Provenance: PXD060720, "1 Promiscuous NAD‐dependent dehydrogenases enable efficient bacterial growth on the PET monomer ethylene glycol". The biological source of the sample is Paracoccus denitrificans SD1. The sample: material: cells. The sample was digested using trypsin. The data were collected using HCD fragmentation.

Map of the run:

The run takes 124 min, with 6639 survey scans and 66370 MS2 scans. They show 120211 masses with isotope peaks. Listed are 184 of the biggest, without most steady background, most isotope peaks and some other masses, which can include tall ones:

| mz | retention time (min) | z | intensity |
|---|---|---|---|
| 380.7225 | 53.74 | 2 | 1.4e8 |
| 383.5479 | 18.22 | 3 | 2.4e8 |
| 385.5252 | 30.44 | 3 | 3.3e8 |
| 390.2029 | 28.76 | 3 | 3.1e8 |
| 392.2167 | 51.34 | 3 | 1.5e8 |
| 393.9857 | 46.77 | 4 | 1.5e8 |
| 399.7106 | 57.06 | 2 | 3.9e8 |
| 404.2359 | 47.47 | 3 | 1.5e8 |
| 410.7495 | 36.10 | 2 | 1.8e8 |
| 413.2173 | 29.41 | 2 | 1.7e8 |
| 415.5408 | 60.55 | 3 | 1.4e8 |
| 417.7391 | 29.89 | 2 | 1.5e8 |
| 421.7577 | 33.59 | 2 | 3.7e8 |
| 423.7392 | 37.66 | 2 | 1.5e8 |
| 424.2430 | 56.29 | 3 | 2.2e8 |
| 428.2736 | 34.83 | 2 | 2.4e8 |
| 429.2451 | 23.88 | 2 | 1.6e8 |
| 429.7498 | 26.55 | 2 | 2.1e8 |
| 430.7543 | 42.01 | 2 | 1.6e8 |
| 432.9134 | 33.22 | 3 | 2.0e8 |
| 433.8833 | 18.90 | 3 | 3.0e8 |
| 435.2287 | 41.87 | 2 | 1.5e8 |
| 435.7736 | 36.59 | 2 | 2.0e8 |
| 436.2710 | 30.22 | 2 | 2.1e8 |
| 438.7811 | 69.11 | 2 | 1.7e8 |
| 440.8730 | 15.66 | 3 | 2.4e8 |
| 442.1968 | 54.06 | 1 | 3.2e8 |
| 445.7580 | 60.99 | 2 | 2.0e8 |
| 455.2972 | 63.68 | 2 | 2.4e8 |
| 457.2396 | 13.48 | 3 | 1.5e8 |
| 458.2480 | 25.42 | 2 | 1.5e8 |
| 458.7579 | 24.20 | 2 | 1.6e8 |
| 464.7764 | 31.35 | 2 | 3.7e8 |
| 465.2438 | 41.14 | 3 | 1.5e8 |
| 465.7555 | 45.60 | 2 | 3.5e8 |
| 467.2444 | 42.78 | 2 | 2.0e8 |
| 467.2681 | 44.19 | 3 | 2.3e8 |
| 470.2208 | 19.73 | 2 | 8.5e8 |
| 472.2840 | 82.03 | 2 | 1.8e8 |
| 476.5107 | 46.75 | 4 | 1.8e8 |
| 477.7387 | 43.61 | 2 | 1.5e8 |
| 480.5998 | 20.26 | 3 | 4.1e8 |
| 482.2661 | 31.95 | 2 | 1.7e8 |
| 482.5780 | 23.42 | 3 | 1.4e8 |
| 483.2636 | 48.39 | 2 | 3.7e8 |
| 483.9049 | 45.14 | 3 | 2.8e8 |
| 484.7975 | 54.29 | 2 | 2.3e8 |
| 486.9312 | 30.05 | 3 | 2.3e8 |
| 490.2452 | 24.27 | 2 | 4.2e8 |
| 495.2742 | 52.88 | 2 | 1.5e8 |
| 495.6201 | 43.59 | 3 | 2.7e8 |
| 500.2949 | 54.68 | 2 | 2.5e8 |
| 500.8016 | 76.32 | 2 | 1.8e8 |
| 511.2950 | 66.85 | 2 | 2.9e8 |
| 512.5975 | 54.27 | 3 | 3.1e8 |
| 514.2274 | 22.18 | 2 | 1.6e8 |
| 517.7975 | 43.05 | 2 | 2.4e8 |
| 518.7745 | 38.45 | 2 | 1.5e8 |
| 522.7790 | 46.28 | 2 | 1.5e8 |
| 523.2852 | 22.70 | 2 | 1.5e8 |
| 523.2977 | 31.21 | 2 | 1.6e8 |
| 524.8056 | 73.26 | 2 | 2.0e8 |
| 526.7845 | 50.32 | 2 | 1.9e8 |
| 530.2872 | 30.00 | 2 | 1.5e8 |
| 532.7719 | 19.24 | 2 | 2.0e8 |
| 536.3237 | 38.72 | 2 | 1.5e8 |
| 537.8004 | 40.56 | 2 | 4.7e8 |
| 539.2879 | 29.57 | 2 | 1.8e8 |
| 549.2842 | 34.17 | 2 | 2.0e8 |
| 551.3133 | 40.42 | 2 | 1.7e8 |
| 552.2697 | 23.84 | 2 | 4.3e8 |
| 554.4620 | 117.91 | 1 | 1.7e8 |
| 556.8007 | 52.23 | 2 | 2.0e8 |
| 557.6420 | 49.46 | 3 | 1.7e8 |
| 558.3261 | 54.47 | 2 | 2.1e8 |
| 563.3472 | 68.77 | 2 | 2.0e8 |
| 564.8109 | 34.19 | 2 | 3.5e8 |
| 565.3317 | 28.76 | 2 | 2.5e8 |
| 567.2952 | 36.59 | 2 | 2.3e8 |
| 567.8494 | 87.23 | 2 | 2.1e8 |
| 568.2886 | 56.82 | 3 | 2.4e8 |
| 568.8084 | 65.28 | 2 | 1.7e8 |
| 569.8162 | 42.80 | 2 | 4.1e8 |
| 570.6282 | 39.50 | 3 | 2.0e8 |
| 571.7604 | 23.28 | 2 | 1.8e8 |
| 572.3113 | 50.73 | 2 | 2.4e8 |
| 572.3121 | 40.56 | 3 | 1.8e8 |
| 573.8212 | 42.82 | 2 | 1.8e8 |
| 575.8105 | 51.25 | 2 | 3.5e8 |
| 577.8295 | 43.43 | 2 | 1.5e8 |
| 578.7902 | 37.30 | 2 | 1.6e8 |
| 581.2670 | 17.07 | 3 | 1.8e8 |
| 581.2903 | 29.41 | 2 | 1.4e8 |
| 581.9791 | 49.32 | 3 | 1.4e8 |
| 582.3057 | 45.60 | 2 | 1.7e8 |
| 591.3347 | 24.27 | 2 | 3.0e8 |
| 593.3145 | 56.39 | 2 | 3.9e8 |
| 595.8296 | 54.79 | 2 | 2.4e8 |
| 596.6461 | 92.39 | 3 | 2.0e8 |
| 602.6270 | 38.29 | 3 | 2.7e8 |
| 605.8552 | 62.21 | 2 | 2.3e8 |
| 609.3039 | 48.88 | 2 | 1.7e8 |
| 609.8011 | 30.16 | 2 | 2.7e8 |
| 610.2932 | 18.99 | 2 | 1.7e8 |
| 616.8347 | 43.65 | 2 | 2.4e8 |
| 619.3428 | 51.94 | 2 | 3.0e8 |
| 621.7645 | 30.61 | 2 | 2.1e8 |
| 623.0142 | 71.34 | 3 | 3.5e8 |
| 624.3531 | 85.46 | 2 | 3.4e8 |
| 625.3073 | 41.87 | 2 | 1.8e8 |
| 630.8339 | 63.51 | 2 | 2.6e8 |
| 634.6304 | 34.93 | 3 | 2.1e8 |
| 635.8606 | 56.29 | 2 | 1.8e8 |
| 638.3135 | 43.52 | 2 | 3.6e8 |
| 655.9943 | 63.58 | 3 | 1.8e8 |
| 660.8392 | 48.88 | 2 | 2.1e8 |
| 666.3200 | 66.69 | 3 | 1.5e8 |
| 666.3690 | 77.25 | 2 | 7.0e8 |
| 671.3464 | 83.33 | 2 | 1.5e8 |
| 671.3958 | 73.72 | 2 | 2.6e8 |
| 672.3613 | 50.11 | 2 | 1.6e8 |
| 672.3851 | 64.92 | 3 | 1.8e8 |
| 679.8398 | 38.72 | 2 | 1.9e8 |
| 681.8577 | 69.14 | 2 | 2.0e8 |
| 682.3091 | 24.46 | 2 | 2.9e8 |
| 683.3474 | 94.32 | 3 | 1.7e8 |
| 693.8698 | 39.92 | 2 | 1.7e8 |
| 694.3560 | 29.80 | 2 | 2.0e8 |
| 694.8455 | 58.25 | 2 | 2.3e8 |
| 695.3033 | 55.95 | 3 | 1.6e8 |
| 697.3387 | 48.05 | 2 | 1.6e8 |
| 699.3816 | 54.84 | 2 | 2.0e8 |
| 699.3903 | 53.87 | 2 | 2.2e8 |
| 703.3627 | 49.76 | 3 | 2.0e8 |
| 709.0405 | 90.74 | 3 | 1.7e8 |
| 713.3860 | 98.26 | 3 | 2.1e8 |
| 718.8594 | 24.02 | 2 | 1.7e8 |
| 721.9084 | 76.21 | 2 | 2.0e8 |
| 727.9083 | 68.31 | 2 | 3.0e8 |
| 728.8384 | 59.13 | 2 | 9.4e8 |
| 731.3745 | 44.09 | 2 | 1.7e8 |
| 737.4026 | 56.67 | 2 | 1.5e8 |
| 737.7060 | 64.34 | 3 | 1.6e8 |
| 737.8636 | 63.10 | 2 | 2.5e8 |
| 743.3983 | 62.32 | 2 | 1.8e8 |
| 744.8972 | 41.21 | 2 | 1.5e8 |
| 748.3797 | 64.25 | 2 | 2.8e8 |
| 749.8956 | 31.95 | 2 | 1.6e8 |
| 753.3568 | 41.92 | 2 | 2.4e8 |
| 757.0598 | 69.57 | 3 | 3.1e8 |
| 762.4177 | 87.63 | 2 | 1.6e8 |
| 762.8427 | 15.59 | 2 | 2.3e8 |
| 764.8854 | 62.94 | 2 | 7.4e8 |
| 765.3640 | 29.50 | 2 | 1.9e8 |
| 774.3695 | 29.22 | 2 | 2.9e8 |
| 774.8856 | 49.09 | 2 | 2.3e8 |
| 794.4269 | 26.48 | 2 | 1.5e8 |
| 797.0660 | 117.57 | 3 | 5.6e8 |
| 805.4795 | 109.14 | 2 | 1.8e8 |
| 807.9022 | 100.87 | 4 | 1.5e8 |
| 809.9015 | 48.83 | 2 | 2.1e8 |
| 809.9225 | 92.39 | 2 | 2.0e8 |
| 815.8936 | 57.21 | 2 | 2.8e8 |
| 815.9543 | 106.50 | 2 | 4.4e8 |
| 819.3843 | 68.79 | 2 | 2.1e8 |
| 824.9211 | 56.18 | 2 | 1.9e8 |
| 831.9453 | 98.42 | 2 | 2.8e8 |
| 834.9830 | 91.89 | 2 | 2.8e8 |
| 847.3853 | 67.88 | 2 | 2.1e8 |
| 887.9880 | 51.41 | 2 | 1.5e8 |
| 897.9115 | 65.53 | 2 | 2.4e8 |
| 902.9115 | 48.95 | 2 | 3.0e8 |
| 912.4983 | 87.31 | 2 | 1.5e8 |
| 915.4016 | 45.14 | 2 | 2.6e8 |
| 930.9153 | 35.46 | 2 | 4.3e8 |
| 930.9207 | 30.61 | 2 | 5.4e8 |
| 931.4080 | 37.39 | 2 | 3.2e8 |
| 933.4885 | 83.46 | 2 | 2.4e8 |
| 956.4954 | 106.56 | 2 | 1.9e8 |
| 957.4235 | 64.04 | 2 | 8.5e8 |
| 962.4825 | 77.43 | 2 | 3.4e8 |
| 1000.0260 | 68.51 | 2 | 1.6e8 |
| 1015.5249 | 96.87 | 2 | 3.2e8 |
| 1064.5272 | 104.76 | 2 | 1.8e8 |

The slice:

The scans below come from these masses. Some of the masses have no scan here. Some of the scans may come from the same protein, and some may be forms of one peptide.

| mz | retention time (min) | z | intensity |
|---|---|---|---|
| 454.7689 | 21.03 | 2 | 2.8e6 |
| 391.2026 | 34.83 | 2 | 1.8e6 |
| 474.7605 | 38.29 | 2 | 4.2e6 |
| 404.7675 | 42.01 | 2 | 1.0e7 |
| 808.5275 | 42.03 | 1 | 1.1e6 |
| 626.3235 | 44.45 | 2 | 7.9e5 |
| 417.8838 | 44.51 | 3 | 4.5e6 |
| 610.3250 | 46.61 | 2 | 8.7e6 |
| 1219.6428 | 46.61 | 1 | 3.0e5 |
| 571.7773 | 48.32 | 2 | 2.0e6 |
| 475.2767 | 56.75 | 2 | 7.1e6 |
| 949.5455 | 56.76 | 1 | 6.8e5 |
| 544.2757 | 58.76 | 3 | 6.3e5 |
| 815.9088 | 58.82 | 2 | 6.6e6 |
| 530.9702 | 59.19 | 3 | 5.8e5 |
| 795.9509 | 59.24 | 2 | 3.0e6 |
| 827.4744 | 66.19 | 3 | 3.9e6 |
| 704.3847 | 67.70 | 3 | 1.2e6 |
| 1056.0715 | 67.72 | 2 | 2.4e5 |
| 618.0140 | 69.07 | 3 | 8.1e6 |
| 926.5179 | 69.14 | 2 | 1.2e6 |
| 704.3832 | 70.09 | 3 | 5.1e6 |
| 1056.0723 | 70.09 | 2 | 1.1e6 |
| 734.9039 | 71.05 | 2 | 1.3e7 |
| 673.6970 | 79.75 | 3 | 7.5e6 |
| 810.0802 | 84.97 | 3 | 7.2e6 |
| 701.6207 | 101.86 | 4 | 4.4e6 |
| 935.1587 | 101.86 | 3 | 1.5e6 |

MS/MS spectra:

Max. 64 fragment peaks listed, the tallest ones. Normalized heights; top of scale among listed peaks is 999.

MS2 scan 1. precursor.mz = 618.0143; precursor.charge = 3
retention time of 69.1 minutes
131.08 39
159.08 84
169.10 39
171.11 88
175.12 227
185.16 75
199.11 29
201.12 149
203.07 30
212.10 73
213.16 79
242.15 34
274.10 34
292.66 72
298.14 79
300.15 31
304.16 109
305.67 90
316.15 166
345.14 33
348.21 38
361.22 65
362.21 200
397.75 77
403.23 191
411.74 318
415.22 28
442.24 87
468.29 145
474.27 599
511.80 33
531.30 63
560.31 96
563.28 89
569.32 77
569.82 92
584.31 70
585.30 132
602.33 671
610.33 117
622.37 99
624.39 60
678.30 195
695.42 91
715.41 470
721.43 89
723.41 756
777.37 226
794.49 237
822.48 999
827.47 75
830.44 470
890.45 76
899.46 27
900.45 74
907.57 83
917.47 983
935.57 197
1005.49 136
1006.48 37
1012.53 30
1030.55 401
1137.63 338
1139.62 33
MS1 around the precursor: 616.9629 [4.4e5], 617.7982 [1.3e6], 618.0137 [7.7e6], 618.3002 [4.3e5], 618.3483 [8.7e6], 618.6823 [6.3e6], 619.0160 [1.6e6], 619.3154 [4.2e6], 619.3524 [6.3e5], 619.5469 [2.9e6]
ID: TPSRPALVLSDLQAVER (almost certain, 99%)
Explained peaks:
  169.10 int. PA
  171.11 a2
  175.12 y1
  185.16 int. LV-28
  199.11 b2
  201.12 int. LS
  203.07 int. SD
  213.16 int. LV
  242.15 int. LQ
  292.66 y5-18^2+
  298.14 int. LSD-18
  300.15 int. AVE
  304.16 y2
  305.67 b6^2+
  316.15 int. LSD
  362.21 b7^2+
  403.23 y3
  411.74 b8^2+
  415.22 int. VLSD
  442.24 b4
  468.29 b9^2+
  474.27 y4
  511.80 b10^2+
  560.31 b11-18^2+
  569.32 b11^2+
  569.82 b11^2+ M+1
  584.31 y5-18
  585.30 y5-17
  602.33 y5
  610.33 b6
  622.37 int. PSRPAL
  695.42 a7
  715.41 y6
  723.41 b7
  794.49 a8
  822.48 b8
  827.47 y15^2+
  830.44 y7
  899.46 y8-18
  907.57 a9
  917.47 y8
  935.57 b9
  1012.53 y9-18
  1030.55 y9
  1137.63 b11

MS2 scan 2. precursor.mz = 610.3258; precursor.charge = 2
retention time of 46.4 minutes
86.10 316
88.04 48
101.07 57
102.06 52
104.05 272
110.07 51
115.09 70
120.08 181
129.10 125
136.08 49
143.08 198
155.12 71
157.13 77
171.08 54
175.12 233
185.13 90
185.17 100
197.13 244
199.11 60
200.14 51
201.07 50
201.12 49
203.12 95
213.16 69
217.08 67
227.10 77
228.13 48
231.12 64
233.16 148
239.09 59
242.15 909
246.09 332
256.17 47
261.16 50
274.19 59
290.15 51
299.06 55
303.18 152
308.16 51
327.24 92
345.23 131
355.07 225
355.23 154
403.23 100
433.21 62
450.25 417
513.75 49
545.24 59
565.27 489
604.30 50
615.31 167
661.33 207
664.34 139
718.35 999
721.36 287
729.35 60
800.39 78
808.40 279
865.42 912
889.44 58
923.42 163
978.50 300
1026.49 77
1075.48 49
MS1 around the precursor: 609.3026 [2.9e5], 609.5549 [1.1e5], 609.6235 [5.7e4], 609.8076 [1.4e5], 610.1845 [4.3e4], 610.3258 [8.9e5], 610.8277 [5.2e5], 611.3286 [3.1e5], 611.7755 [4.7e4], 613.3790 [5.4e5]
ID: AAVLFGGGSDAVR (almost certain, 99%)
Explained peaks:
  86.10 imm L/I
  88.04 imm D
  115.09 a2
  120.08 imm F
  143.08 b2
  175.12 y1
  185.17 int. VL-28
  213.16 int. VL
  233.16 int. LF-28
  242.15 b3
  261.16 int. LF
  274.19 y2
  327.24 a4
  345.23 y3
  355.23 b4
  433.21 y9^2+
  604.30 y6
  661.33 y7
  718.35 y8
  865.42 y9
  978.50 y10
Apparently also in the isolation window: MNIDASSSTDSGVDFGAR/3 at m/z 610.60, with b2 246.09, y3 303.18, y4 450.25, b5 545.24, y5 565.27, y6 664.34, y7 721.36, y8 808.40, y9 923.42

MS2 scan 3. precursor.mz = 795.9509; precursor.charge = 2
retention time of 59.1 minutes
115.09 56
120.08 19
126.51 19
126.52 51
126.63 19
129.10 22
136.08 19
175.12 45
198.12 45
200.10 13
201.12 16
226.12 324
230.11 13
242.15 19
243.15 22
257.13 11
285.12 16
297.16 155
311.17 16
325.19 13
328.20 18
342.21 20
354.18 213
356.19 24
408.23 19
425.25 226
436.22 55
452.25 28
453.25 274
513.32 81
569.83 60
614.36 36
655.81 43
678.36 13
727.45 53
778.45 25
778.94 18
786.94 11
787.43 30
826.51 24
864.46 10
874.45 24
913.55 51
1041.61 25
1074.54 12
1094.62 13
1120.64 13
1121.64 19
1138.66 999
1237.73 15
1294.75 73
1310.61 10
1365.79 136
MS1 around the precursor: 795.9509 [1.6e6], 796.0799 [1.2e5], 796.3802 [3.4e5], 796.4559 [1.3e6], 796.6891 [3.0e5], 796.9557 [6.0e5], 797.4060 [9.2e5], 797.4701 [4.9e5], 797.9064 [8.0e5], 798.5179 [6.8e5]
ID: PQAGVPQSVLTPLQR (almost certain, 99%)
Explained peaks:
  175.12 y1
  198.12 a2
  200.10 int. QA
  226.12 b2
  242.15 int. LQ
  257.13 int. QAG
  297.16 b3
  325.19 int. VPQ
  354.18 b4
  356.19 int. QAGV
  425.25 a5
  436.22 b5-17
  453.25 b5
  513.32 y4
  569.83 y10^2+
  614.36 y5
  678.36 b7
  727.45 y6
  786.94 parent-18^2+
  787.43 parent-17^2+
  826.51 y7
  864.46 b9
  913.55 y8
  1041.61 y9
  1121.64 y10-17
  1138.66 y10
  1237.73 y11
  1294.75 y12
  1365.79 y13

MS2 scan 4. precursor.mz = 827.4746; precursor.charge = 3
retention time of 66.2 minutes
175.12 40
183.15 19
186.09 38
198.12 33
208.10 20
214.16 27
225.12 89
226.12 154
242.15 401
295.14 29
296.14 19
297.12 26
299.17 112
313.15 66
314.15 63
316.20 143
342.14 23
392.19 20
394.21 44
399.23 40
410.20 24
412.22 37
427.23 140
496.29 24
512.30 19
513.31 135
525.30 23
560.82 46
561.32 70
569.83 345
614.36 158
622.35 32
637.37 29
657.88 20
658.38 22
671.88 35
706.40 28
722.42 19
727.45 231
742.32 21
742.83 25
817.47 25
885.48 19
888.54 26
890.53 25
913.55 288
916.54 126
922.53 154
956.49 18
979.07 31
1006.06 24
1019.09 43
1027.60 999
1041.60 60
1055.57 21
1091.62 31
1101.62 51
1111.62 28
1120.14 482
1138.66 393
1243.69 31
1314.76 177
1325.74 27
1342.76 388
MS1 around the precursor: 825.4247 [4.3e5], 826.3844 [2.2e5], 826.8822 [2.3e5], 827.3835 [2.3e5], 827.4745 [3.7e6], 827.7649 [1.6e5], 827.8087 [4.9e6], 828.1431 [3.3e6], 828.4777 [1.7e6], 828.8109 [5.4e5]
Against scan 3, the neutral mass is about 889.51 Da heavier. The peaks in common include that scan's y1, y4, y5, y6, y8, y9, y10 and y10^2+. Shifted by that mass: that scan's b4 to 1243.69 (b12 here), b5 to 1342.76 (b13 here).
ID: LQGQPLPRPQAGVPQSVLTPLQR (almost certain, 99%)
Explained peaks:
  175.12 y1
  186.09 int. QG
  198.12 int. QP-28
  214.16 a2
  225.12 b2-17
  226.12 int. QP
  242.15 b2
  295.14 int. PQS-18
  299.17 b3
  313.15 int. PQS
  314.15 int. QGQ
  399.23 y3-17
  410.20 b4-17
  412.22 int. VPQS
  427.23 b4
  496.29 y4-17
  512.30 y9-18^2+
  513.31 y4
  525.30 int. PQSVL
  560.82 y10-18^2+
  561.32 y10-17^2+
  569.83 y10^2+
  614.36 y5
  622.35 b12^2+
  637.37 b6
  671.88 b13^2+
  727.45 y6
  890.53 b8
  913.55 y8
  922.53 y17^2+
  979.07 y18^2+
  1019.09 y19-17^2+
  1027.60 y19^2+
  1041.60 y9
  1091.62 y20^2+
  1111.62 y21-17^2+
  1120.14 y21^2+
  1138.66 y10
  1243.69 b12
  1314.76 a13
  1325.74 b13-17
  1342.76 b13

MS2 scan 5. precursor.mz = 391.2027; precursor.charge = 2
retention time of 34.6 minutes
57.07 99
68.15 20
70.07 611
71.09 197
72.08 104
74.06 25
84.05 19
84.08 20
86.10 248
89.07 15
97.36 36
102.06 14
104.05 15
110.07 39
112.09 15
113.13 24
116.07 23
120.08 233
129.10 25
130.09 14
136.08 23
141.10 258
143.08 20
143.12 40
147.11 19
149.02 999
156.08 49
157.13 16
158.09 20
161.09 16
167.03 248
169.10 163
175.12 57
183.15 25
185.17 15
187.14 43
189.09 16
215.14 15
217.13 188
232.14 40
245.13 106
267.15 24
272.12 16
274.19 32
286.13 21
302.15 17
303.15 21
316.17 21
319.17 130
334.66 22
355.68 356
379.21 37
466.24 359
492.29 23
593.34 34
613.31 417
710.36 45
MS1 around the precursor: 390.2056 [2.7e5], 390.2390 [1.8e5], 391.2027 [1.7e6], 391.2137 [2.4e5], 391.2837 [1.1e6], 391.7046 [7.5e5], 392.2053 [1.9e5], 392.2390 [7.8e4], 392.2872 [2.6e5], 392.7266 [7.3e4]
ID: APFFSGR (almost certain, 99%)
Explained peaks:
  70.07 imm P
  112.09 imm R-17
  120.08 imm F
  141.10 a2
  158.09 y1-17
  169.10 b2
  175.12 y1
  217.13 int. PF-28
  232.14 y2
  245.13 int. PF
  302.15 y3-17
  316.17 b3
  319.17 y3
  355.68 y6^2+
  466.24 y4
  613.31 y5
  710.36 y6

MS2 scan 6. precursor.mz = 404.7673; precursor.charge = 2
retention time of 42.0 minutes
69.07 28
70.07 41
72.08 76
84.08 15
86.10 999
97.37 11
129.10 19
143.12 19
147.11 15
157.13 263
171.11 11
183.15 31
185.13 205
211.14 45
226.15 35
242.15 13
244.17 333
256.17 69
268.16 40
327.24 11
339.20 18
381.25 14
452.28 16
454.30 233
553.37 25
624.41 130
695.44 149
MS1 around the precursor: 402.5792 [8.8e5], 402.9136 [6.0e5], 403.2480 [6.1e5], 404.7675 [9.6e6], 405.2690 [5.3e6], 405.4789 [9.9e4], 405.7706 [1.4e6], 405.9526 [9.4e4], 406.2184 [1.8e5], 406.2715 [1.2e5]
ID: IAAVPLPK (almost certain, 99%)
Explained peaks:
  70.07 imm P
  72.08 imm V
  84.08 imm K-17
  86.10 imm L/I
  129.10 y1-18
  143.12 int. AV-28
  147.11 y1
  157.13 a2
  171.11 int. AV
  183.15 int. PL-28
  185.13 b2
  211.14 int. PL
  226.15 y2-18
  242.15 int. AAV
  244.17 y2
  256.17 b3
  268.16 int. AVP
  339.20 int. AAVP
  381.25 int. AVPL
  452.28 b5
  454.30 y4
  553.37 y5
  624.41 y6
  695.44 y7

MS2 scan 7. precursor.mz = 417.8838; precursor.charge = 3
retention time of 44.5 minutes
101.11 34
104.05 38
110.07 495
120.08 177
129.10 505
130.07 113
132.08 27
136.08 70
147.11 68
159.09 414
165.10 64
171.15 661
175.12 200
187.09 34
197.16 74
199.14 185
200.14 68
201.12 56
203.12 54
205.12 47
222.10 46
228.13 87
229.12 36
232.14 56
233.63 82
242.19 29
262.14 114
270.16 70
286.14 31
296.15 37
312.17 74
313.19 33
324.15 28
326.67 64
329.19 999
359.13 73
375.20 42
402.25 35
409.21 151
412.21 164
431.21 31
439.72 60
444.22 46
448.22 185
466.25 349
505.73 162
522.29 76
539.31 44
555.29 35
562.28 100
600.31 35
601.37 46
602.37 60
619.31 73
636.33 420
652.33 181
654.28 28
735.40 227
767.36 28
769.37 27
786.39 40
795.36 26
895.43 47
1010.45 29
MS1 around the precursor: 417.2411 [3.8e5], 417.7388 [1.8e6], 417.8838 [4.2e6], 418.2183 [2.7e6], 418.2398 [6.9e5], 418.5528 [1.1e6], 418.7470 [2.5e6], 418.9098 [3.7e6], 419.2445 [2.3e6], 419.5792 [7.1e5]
ID: KLDGWWHPGR (almost certain, 99%)
Explained peaks:
  101.11 a1
  110.07 imm H
  159.09 imm W
  165.10 y3^2+
  175.12 y1
  201.12 int. LD-28
  229.12 int. LD
  232.14 y2
  233.63 y4^2+
  242.19 b2
  286.14 int. LDG
  296.15 int. WH-28
  312.17 y3-17
  324.15 int. WH
  326.67 y5^2+
  329.19 y3
  359.13 int. DGW
  412.21 parent-17^3+
  448.22 y7^2+
  466.25 y4
  505.73 y8^2+
  562.28 y9^2+
  600.31 b5
  652.33 y5
  769.37 b6-17
  786.39 b6
  895.43 y7
  1010.45 y8

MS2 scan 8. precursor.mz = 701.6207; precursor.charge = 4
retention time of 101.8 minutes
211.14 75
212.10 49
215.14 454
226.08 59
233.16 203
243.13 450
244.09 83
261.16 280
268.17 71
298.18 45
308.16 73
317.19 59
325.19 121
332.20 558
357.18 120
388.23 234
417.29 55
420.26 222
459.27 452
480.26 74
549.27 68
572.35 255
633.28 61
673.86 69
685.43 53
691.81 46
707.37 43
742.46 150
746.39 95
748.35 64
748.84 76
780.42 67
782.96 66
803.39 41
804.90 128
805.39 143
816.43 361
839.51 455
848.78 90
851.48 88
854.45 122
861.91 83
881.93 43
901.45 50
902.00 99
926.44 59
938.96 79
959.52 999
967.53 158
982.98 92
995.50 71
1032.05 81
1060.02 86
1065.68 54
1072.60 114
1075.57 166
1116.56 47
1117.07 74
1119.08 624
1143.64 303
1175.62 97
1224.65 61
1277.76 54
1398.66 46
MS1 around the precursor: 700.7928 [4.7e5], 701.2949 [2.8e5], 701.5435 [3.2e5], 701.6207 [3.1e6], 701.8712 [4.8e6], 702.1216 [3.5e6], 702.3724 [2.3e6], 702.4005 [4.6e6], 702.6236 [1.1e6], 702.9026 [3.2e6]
ID: IENPISSEMTHMRPDLLPGLLAAAAR (almost certain, 99%)
Explained peaks:
  211.14 int. PI
  212.10 int. NP
  215.14 a2
  226.08 int. EN-18
  243.13 b2
  244.09 int. EN
  268.17 int. LPG
  298.18 int. PIS
  317.19 y3
  325.19 int. NPI
  357.18 b3
  388.23 y4
  420.26 y9^2+
  459.27 y5
  572.35 y6
  685.43 y7
  742.46 y8
  746.39 y21^3+
  782.96 y15^2+
  816.43 y23^3+
  839.51 y9
  851.48 y16^2+
  854.45 y24^3+
  902.00 y17^2+
  926.44 b16^2+
  967.53 y18^2+
  982.98 b17^2+
  1032.05 y19^2+
  1060.02 b19^2+
  1065.68 y11
  1075.57 y20^2+
  1116.56 b20^2+
  1117.07 b20^2+ M+1
  1119.08 y21^2+
  1175.62 y22^2+
  1277.76 y13

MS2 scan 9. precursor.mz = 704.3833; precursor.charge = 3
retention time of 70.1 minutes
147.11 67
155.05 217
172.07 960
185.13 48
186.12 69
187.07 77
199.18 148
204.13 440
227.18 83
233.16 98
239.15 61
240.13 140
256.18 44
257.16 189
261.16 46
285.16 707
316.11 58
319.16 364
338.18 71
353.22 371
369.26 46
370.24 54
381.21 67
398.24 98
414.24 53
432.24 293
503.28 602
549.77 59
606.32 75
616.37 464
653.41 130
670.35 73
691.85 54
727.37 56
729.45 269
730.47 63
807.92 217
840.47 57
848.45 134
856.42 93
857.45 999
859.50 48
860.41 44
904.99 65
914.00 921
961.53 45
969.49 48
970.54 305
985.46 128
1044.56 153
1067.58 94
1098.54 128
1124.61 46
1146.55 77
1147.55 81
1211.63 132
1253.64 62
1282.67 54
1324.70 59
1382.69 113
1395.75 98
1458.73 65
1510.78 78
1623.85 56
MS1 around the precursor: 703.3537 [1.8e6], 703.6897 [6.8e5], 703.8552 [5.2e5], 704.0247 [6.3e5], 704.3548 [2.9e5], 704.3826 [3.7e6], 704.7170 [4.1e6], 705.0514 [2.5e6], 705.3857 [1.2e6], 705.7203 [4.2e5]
ID: GNLIVRPSTEGEELLALDGK (almost certain, 99%)
Explained peaks:
  147.11 y1
  155.05 b2-17
  172.07 b2
  185.13 int. LA
  186.12 y2-18
  187.07 int. EG
  199.18 int. LI-28
  204.13 y2
  227.18 int. LI
  256.18 int. VR
  257.16 a3
  285.16 b3
  316.11 int. EGE
  319.16 y3
  369.26 int. IVR
  370.24 a4
  381.21 b4-17
  398.24 b4
  414.24 y4-18
  432.24 y4
  503.28 y5
  616.37 y6
  653.41 b6
  691.85 b13^2+
  729.45 y7
  807.92 y15^2+
  848.45 y16-18^2+
  857.45 y16^2+
  904.99 y17-18^2+
  914.00 y17^2+
  961.53 y18-18^2+
  970.54 y18^2+
  1044.56 y10
  1067.58 b10
  1124.61 b11
  1253.64 b12
  1382.69 b13
  1458.73 y14

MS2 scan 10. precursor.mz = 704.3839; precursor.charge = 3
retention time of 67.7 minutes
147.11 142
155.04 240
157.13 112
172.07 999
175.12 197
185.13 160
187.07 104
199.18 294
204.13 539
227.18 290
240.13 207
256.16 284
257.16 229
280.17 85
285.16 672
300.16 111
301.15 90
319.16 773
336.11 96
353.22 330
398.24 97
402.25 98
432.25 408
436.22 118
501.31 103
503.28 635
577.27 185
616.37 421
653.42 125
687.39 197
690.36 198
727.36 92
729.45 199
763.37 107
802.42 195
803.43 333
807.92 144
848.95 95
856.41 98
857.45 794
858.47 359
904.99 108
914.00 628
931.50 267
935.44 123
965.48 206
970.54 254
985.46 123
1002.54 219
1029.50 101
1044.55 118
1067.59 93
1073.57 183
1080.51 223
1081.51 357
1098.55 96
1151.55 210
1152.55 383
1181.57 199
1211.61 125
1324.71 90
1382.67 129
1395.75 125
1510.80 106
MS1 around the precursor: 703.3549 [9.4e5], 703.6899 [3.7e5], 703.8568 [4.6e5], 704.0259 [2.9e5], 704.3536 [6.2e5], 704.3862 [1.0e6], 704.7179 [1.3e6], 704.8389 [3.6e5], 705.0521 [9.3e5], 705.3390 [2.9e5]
The same precursor as scan 9, but 2 min earlier. The peaks in common include scan 9's y5, y6, y7, y10, y15^2+, y16^2+, y17^2+ and y18^2+.
ID: GNLIVRPSTEGEELLALDGK (almost certain, 99%)
Explained peaks:
  147.11 y1
  155.04 b2-17
  157.13 int. LA-28
  172.07 b2
  185.13 int. LA
  187.07 int. EG
  199.18 int. LI-28
  204.13 y2
  227.18 int. LI
  257.16 a3
  285.16 b3
  300.16 int. ALD
  301.15 y3-18
  319.16 y3
  398.24 b4
  432.25 y4
  503.28 y5
  616.37 y6
  653.42 b6
  729.45 y7
  807.92 y15^2+
  857.45 y16^2+
  904.99 y17-18^2+
  914.00 y17^2+
  970.54 y18^2+
  1044.55 y10
  1067.59 b10

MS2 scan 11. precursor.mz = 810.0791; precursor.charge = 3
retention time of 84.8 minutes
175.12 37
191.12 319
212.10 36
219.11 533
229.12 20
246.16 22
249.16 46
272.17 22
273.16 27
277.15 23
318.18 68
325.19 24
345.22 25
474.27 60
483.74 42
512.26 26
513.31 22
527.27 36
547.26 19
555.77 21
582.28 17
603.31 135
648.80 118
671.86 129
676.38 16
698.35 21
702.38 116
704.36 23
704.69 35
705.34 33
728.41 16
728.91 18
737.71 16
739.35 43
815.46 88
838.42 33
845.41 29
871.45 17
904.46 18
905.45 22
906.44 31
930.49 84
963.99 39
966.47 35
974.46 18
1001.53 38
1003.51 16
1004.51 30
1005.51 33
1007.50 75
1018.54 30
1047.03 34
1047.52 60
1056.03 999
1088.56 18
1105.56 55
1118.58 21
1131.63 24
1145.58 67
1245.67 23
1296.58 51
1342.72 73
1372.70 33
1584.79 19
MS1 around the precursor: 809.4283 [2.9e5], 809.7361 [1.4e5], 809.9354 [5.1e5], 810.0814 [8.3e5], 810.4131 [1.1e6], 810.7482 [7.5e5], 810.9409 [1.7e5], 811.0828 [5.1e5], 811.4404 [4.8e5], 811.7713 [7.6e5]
ID: AFVPSWRPDVQGSADLVEEVAR (almost certain, 99%)
Explained peaks:
  175.12 y1
  191.12 a2
  219.11 b2
  229.12 int. DL
  246.16 y2
  318.18 b3
  345.22 y3
  474.27 y4
  527.27 int. PSWR
  603.31 y5
  702.38 y6
  704.36 y19^3+
  739.35 int. PSWRPD
  815.46 y7
  904.46 b17-18^2+
  930.49 y8
  963.99 y17^2+
  1001.53 y9
  1007.50 y18^2+
  1047.03 y19-18^2+
  1047.52 y19-17^2+
  1056.03 y19^2+
  1088.56 y10
  1105.56 y20^2+
  1145.58 y11
  1372.70 y13
  1584.79 y15

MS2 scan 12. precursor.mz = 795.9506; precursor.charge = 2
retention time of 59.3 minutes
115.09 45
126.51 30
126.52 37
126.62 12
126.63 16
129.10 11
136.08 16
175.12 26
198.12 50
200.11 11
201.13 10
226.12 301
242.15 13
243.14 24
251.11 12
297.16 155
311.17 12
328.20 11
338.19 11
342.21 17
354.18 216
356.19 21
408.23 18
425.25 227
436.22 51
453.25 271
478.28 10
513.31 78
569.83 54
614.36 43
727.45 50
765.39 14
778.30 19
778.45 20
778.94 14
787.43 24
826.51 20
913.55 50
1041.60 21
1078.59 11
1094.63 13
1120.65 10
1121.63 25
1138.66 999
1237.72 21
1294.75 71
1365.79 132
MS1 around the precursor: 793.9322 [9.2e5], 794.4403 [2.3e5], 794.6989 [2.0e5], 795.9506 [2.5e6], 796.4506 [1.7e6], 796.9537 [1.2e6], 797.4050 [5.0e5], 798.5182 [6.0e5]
The same precursor as scan 3 and at about the same time. Recurring here: scan 3's y7, y8, y9, y10, y10^2+, y11, y12 and y13.
ID: PQAGVPQSVLTPLQR (almost certain, 99%)
Explained peaks:
  175.12 y1
  198.12 a2
  226.12 b2
  242.15 int. LQ
  297.16 b3
  354.18 b4
  356.19 int. QAGV
  425.25 a5
  436.22 b5-17
  453.25 b5
  513.31 y4
  569.83 y10^2+
  614.36 y5
  727.45 y6
  765.39 b8
  787.43 parent-17^2+
  826.51 y7
  913.55 y8
  1041.60 y9
  1078.59 b11
  1120.65 y10-18
  1121.63 y10-17
  1138.66 y10
  1237.72 y11
  1294.75 y12
  1365.79 y13

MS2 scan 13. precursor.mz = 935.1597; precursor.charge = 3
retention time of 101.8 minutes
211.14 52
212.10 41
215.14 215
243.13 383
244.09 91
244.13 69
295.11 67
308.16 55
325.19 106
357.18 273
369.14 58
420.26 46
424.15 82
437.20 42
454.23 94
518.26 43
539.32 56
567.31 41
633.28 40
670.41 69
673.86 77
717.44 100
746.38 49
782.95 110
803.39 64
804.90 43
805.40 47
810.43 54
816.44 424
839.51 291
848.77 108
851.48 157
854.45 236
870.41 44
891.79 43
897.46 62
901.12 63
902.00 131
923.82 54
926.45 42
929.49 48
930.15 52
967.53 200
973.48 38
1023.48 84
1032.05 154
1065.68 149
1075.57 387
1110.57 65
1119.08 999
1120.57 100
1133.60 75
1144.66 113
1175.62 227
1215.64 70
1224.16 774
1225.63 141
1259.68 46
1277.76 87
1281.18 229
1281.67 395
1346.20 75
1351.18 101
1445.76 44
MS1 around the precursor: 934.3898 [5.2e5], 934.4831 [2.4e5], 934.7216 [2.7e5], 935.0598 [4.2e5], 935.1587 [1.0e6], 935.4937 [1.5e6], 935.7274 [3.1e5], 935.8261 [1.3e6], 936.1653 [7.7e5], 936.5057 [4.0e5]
The same neutral mass as scan 8, in a different charge state and at about the same time. Recurring here: scan 8's y17^2+, y18^2+, y19^2+, y20^2+, y21^2+, y22^2+, y23^3+ and y24^3+.
ID: IENPISSEMTHMRPDLLPGLLAAAAR (almost certain, 99%)
Explained peaks:
  211.14 int. PI
  212.10 int. NP
  215.14 a2
  243.13 b2
  244.09 int. EN
  325.19 int. NPI
  357.18 b3
  420.26 y9^2+
  437.20 b4-17
  454.23 b4
  539.32 a5
  567.31 b5
  717.44 y14^2+
  782.95 y15^2+
  816.44 y23^3+
  839.51 y9
  851.48 y16^2+
  854.45 y24^3+
  897.46 y25^3+
  902.00 y17^2+
  929.49 parent-17^3+
  967.53 y18^2+
  1032.05 y19^2+
  1065.68 y11
  1075.57 y20^2+
  1110.57 y21-17^2+
  1119.08 y21^2+
  1175.62 y22^2+
  1215.64 y23-17^2+
  1224.16 y23^2+
  1277.76 y13
  1281.18 y24^2+
  1281.67 y24^2+ M+1

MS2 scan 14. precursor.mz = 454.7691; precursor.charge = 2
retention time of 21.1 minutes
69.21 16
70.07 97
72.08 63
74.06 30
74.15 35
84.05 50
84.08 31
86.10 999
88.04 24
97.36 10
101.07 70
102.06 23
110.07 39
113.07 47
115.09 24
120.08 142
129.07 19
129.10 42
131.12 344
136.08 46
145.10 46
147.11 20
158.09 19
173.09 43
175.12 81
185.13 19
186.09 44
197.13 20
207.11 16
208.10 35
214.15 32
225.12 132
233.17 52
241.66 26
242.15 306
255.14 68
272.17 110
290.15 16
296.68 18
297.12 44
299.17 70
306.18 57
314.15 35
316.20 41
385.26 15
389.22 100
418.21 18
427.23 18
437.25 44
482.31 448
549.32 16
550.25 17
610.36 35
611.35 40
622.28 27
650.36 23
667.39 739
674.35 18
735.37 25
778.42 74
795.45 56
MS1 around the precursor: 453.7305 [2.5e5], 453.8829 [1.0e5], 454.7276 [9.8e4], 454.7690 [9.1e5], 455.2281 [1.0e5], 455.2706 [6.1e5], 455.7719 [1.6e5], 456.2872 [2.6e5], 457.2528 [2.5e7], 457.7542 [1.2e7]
Compared with scan 4, this peptide measures about 1571.88 Da lighter. Shared peaks include scan 4's b2, b3, b4 and y1. Shifted by that mass, divided by the ion's charge: that scan's y19^2+ to 241.66 (y4^2+ here).
ID: LQGQPLPR (almost certain, 99%)
Explained peaks:
  70.07 imm P
  84.05 imm Q-17
  86.10 imm L/I
  101.07 imm Q
  158.09 y1-17
  175.12 y1
  186.09 int. QG
  214.15 a2
  225.12 b2-17
  241.66 y4^2+
  242.15 b2
  255.14 y2-17
  272.17 y2
  299.17 b3
  314.15 int. QGQ
  385.26 y3
  427.23 b4
  482.31 y4
  610.36 y5
  650.36 y6-17
  667.39 y6
  778.42 y7-17
  795.45 y7

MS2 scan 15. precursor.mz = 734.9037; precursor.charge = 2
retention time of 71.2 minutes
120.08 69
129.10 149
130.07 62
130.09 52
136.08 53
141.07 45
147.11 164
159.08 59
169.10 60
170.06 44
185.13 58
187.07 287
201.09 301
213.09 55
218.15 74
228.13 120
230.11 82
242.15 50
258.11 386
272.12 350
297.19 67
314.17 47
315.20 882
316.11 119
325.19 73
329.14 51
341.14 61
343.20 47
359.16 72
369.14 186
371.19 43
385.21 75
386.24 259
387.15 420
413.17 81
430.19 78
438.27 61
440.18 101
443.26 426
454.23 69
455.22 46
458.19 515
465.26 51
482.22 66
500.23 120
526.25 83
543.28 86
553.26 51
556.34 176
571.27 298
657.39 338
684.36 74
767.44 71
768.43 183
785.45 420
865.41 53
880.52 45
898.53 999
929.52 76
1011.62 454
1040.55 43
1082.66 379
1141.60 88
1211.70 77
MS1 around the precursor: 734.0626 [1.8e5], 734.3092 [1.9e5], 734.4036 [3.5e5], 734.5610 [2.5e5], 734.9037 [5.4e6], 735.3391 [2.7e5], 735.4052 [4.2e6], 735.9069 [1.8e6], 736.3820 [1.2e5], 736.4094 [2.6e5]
ID: ADAEAILQTIGAPAK (almost certain, 99%)
Explained peaks:
  129.10 y1-18
  130.09 y1-17
  147.11 y1
  159.08 a2
  169.10 int. AP
  185.13 int. AI
  187.07 b2
  201.09 int. AE
  218.15 y2
  230.11 a3
  242.15 int. LQ
  258.11 b3
  272.12 int. AEA
  297.19 y3-18
  314.17 int. EAI
  315.20 y3
  316.11 int. DAE
  325.19 int. LQT-18
  343.20 int. LQT
  359.16 a4
  369.14 b4-18
  385.21 int. AEAI
  386.24 y4
  387.15 b4
  430.19 a5
  440.18 b5-18
  443.26 y5
  458.19 b5
  543.28 a6
  553.26 b6-18
  556.34 y6
  571.27 b6
  657.39 y7
  684.36 b7
  767.44 y8-18
  768.43 y8-17
  785.45 y8
  880.52 y9-18
  898.53 y9
  1011.62 y10
  1082.66 y11
  1211.70 y12

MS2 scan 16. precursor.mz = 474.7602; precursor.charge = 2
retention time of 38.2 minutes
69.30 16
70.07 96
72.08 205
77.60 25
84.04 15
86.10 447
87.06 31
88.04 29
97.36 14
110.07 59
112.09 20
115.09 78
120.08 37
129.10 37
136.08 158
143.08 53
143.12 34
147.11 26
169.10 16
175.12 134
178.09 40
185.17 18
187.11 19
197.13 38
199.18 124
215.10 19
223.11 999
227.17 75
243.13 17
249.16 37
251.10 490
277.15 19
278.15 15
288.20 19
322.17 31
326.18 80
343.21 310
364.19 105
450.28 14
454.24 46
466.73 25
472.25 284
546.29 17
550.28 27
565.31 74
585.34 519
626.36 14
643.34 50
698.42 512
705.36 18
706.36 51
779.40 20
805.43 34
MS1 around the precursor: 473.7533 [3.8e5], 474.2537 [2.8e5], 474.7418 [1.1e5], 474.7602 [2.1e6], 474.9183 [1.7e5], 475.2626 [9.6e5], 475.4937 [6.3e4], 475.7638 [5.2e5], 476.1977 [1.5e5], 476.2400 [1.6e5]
ID: SYLLEPAR (almost certain, 99%)
Explained peaks:
  70.07 imm P
  84.04 imm E-18
  86.10 imm L/I
  112.09 imm R-17
  136.08 imm Y
  169.10 int. PA
  175.12 y1
  199.18 int. LL-28
  223.11 a2
  227.17 int. LL
  243.13 int. LE
  249.16 int. YL-28
  251.10 b2
  277.15 int. YL
  326.18 y3-17
  343.21 y3
  364.19 b3
  454.24 y4-18
  472.25 y4
  585.34 y5
  698.42 y6

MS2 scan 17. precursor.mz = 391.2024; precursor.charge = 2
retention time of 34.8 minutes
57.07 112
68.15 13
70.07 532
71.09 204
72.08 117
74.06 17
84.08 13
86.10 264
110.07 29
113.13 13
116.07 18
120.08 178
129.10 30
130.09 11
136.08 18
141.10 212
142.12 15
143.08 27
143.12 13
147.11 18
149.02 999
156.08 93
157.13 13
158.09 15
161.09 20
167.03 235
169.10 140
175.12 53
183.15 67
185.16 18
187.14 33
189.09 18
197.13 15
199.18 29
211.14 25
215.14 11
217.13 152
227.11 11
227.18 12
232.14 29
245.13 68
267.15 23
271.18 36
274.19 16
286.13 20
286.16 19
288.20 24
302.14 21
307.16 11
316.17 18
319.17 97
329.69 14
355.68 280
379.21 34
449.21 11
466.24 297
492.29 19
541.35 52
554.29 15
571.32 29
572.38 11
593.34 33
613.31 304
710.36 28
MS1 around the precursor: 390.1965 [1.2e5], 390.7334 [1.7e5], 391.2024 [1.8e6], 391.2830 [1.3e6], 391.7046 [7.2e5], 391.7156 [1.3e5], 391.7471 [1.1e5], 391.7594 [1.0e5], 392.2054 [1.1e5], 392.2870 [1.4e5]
Same precursor as scan 5 and at about the same time. Shared peaks include scan 5's b3, y1, y2, y3, y4, y5, y6 and y6^2+.
ID: APFFSGR (almost certain, 99%)
Explained peaks:
  70.07 imm P
  120.08 imm F
  141.10 a2
  158.09 y1-17
  169.10 b2
  175.12 y1
  217.13 int. PF-28
  232.14 y2
  245.13 int. PF
  302.14 y3-17
  307.16 y5^2+
  316.17 b3
  319.17 y3
  355.68 y6^2+
  449.21 y4-17
  466.24 y4
  613.31 y5
  710.36 y6

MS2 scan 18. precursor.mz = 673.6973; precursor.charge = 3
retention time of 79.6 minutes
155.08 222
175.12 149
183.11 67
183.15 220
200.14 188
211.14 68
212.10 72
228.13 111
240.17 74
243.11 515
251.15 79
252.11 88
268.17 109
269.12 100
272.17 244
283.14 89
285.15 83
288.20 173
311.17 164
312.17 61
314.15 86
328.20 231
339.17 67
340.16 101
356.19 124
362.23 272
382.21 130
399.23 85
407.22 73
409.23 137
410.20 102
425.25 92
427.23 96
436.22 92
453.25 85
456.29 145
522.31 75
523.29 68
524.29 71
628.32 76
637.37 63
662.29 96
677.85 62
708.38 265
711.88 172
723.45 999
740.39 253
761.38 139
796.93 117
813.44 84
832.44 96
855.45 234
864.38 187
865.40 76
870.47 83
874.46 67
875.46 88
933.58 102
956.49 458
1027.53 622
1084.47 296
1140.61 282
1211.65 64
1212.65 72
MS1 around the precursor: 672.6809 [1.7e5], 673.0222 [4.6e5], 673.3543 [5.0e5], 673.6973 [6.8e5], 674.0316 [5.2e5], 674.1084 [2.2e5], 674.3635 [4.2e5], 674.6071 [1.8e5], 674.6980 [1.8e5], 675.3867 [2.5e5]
ID: AGNIALGPNALATFGEIHPR (almost certain, 99%)
Explained peaks:
  155.08 int. GP
  175.12 y1
  200.14 int. NI-28
  212.10 int. PN
  228.13 int. NI
  243.11 b3
  251.15 int. IH
  268.17 int. LGP
  269.12 int. GPN
  272.17 y2
  283.14 int. PNA
  285.15 int. GNI
  328.20 a4
  339.17 b4-17
  340.16 int. GPNA
  356.19 b4
  382.21 int. LGPN
  399.23 a5
  409.23 y3
  410.20 b5-17
  427.23 b5
  522.31 y4
  523.29 b6-17
  708.38 y6
  711.88 y13^2+
  740.39 y14^2+
  796.93 y15^2+
  832.44 y16^2+
  855.45 y7
  874.46 b18^2+
  956.49 y8
  1027.53 y9
  1140.61 y10
  1211.65 y11
  1212.65 y11 M+1

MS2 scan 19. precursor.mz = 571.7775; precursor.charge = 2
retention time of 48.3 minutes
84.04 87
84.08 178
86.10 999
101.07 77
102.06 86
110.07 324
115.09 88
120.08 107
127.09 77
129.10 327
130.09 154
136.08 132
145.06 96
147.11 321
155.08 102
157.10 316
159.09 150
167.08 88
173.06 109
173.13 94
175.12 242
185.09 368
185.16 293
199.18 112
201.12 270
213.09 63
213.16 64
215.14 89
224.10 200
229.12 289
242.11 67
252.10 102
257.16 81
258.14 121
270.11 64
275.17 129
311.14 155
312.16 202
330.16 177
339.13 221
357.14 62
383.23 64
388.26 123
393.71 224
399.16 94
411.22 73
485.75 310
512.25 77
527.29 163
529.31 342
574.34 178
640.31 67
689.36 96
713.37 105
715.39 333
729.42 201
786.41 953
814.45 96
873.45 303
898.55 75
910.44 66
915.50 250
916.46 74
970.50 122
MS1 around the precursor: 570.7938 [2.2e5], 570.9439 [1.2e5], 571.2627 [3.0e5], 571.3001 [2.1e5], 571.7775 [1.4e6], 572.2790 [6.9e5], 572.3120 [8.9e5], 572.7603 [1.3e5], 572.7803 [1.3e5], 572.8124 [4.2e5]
ID: N(+0.98)GPSPDWLQK (almost certain, 98%)
Explained peaks:
  84.04 imm Q-17
  84.08 imm K-17
  86.10 imm L/I
  101.07 imm Q
  127.09 int. GP-28
  129.10 y1-18
  130.09 y1-17
  145.06 a2
  147.11 y1
  155.08 int. GP
  157.10 int. PS-28
  159.09 imm W
  167.08 int. PS-18
  173.06 b2
  185.09 int. PS
  213.09 int. PD
  242.11 a3
  252.10 b3-18
  257.16 y2-18
  258.14 y2-17
  270.11 b3
  275.17 y2
  339.13 b4-18
  357.14 b4
  388.26 y3
  393.71 y6^2+
  399.16 int. PDW
  485.75 y8^2+
  574.34 y4
  640.31 int. PDWLQ
  689.36 y5
  786.41 y6
  873.45 y7
  970.50 y8

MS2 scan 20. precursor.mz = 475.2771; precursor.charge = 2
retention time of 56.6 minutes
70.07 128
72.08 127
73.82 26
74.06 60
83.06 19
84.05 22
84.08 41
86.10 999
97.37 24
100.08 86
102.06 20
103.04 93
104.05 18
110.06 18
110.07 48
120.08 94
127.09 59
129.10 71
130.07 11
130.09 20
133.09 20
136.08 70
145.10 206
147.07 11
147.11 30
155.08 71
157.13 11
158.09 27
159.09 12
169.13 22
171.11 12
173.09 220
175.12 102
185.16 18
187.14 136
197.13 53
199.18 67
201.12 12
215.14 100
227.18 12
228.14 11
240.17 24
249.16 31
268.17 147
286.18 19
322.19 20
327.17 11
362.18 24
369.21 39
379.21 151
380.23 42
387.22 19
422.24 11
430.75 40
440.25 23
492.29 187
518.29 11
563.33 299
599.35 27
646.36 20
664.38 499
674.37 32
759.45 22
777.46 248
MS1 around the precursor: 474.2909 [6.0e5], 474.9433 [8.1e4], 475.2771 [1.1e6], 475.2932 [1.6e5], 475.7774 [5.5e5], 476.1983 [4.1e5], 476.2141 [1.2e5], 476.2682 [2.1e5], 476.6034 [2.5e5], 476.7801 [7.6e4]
ID: ATLTALGFR (almost certain, 99%)
Explained peaks:
  74.06 imm T
  86.10 imm L/I
  120.08 imm F
  145.10 a2
  155.08 b2-18
  158.09 y1-17
  171.11 int. LG
  173.09 b2
  175.12 y1
  187.14 int. TL-28
  197.13 int. TL-18
  215.14 int. TL
  268.17 b3-18
  286.18 b3
  322.19 y2
  362.18 y3-17
  369.21 b4-18
  379.21 y3
  380.23 y7-18^2+
  387.22 b4
  430.75 y8-18^2+
  440.25 b5-18
  492.29 y4
  563.33 y5
  646.36 y6-18
  664.38 y6
  759.45 y7-18
  777.46 y7

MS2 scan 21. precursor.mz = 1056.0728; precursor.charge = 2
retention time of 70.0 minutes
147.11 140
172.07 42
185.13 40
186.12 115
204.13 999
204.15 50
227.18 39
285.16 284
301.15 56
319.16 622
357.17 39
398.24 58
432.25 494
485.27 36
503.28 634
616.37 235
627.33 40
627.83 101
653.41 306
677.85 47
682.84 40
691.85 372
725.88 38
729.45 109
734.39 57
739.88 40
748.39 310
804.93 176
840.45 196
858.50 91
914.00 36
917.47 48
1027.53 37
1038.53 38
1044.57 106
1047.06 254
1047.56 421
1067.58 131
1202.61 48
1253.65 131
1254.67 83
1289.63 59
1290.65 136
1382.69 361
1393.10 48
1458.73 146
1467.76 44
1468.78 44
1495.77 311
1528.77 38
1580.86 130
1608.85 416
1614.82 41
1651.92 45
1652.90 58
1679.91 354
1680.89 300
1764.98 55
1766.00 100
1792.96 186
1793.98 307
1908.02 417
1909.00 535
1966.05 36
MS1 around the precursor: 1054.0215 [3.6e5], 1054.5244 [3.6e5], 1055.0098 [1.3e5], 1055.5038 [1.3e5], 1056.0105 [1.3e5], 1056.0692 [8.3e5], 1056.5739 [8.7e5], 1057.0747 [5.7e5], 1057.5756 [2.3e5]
The same neutral mass as scan 10, at another charge, but 2 min later. Recurring here: scan 10's y2, y3, y4, y5, y6, y7, y10 and y17^2+.
ID: GNLIVRPSTEGEELLALDGK (almost certain, 99%)
Explained peaks:
  147.11 y1
  172.07 b2
  185.13 int. LA
  186.12 y2-18
  204.13 y2
  227.18 int. LI
  285.16 b3
  301.15 y3-18
  319.16 y3
  357.17 int. ALDG
  398.24 b4
  432.25 y4
  485.27 y5-18
  503.28 y5
  616.37 y6
  627.33 b12^2+
  653.41 b6
  682.84 b13-18^2+
  691.85 b13^2+
  729.45 y7
  739.88 b14-17^2+
  748.39 b14^2+
  804.93 b15^2+
  840.45 b16^2+
  858.50 y8
  914.00 y17^2+
  1027.53 y10-17
  1044.57 y10
  1047.06 parent-18^2+
  1047.56 parent-17^2+
  1067.58 b10
  1253.65 b12
  1382.69 b13
  1458.73 y14
  1495.77 b14
  1580.86 a15
  1608.85 b15
  1614.82 y15
  1679.91 b16
  1908.02 b18

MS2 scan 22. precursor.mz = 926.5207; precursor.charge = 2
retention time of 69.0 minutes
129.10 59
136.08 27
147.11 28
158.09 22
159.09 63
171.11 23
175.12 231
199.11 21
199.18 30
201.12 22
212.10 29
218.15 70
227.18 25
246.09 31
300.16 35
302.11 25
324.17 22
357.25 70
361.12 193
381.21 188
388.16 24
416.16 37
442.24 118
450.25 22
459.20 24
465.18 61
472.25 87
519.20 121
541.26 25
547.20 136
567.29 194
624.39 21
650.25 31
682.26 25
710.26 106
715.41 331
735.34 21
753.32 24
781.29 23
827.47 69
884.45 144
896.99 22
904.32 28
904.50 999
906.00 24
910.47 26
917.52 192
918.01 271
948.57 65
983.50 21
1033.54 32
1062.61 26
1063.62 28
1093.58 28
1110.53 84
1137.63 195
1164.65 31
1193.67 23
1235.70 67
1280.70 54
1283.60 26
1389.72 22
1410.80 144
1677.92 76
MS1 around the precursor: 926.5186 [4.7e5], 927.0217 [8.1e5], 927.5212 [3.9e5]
Same neutral mass as scan 1, at another charge and at about the same time. Recurring here: scan 1's b2, b4, b11, y1, y6 and y15^2+.
ID: TPSRPALVLSDLQAVER (highly likely, 90%)
Explained peaks:
  158.09 y1-17
  171.11 a2
  175.12 y1
  199.11 b2
  300.16 int. AVE
  442.24 b4
  715.41 y6
  827.47 y15^2+
  917.52 parent-18^2+
  918.01 parent-17^2+
  1137.63 b11
  1410.80 y13
  1677.92 b16

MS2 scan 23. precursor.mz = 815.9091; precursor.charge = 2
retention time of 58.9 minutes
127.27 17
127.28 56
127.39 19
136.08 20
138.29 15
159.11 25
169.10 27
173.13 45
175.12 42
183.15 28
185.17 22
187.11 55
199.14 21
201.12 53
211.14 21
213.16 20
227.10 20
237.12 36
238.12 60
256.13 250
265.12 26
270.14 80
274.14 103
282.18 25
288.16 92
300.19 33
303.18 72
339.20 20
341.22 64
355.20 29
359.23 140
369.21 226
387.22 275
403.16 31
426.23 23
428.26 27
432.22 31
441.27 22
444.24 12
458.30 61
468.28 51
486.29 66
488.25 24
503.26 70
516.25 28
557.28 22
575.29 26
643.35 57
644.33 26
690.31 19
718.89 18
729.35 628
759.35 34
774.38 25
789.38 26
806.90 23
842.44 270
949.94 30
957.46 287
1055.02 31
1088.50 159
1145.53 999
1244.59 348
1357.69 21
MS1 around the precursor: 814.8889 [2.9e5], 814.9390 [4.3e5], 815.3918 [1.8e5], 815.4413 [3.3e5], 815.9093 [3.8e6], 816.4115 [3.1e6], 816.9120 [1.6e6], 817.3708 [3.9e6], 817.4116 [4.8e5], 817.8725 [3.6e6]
ID: VSSLVGMDIPEAEQR (almost certain, 99%)
Explained peaks:
  159.11 a2
  169.10 b2-18
  173.13 int. SL-28
  175.12 y1
  183.15 int. IP-28
  185.17 int. LV-28
  187.11 b2
  201.12 int. SL
  211.14 int. IP
  213.16 int. LV
  227.10 int. PE
  256.13 b3-18
  270.14 int. SSL-18
  274.14 b3
  282.18 int. SLV-18
  288.16 int. SSL
  300.19 int. SLV
  303.18 y2
  359.23 a4
  369.21 b4-18
  387.22 b4
  403.16 int. VGMD
  432.22 y3
  458.30 a5
  468.28 b5-18
  486.29 b5
  503.26 y4
  729.35 y6
  789.38 b8
  806.90 parent-18^2+
  842.44 y7
  957.46 y8
  1088.50 y9
  1145.53 y10
  1244.59 y11
  1357.69 y12

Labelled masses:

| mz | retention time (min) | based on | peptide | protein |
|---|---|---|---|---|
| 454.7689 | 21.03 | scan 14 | LQGQPLPR | pheT |
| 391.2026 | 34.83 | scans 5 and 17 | APFFSGR | pheT |
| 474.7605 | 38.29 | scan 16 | SYLLEPAR | pheT |
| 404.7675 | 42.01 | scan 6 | IAAVPLPK | pheT |
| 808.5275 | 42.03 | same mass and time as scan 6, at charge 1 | IAAVPLPK | pheT |
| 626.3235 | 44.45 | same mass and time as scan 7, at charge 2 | KLDGWWHPGR | pheT |
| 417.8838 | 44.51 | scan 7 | KLDGWWHPGR | pheT |
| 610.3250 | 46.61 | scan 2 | AAVLFGGGSDAVR | pheT |
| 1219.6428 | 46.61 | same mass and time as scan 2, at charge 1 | AAVLFGGGSDAVR | pheT |
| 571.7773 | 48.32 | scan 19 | N(+0.98)GPSPDWLQK | pheT |
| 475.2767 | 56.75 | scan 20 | ATLTALGFR | pheT |
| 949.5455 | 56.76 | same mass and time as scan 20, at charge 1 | ATLTALGFR | pheT |
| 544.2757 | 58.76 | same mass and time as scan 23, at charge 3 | VSSLVGMDIPEAEQR | pheT |
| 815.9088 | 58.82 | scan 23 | VSSLVGMDIPEAEQR | pheT |
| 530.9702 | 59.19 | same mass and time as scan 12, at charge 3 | PQAGVPQSVLTPLQR | pheT |
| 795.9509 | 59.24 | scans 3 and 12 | PQAGVPQSVLTPLQR | pheT |
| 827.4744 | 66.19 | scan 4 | LQGQPLPRPQAGVPQSVLTPLQR | pheT |
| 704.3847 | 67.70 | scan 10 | GNLIVRPSTEGEELLALDGK | pheT |
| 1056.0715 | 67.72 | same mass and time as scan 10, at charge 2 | GNLIVRPSTEGEELLALDGK | pheT |
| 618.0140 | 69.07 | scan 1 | TPSRPALVLSDLQAVER | pheT |
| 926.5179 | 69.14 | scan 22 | TPSRPALVLSDLQAVER | pheT |
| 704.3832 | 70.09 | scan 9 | GNLIVRPSTEGEELLALDGK | pheT |
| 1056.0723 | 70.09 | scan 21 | GNLIVRPSTEGEELLALDGK | pheT |
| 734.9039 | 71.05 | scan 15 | ADAEAILQTIGAPAK | pheT |
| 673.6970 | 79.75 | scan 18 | AGNIALGPNALATFGEIHPR | pheT |
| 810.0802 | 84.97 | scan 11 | AFVPSWRPDVQGSADLVEEVAR | pheT |
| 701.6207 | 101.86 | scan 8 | IENPISSEMTHMRPDLLPGLLAAAAR | pheT |
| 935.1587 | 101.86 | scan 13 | IENPISSEMTHMRPDLLPGLLAAAAR | pheT |

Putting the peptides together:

- Scans 1, 2, 3, 4, 5, 6, 7, 8, 9, 10, 11, 12, 13, 14, 15, 16, 17, 18, 19, 20, 21, 22 and 23: 17 peptides of Phenylalanine--tRNA ligase beta subunit (pheT, A1B4B0). These scans cover residues 219-225, 232-241, 279-298, 408-439, 445-466, 473-495, 522-560, 617-631, 637-666, 684-691 and 694-710 of its 795 residues.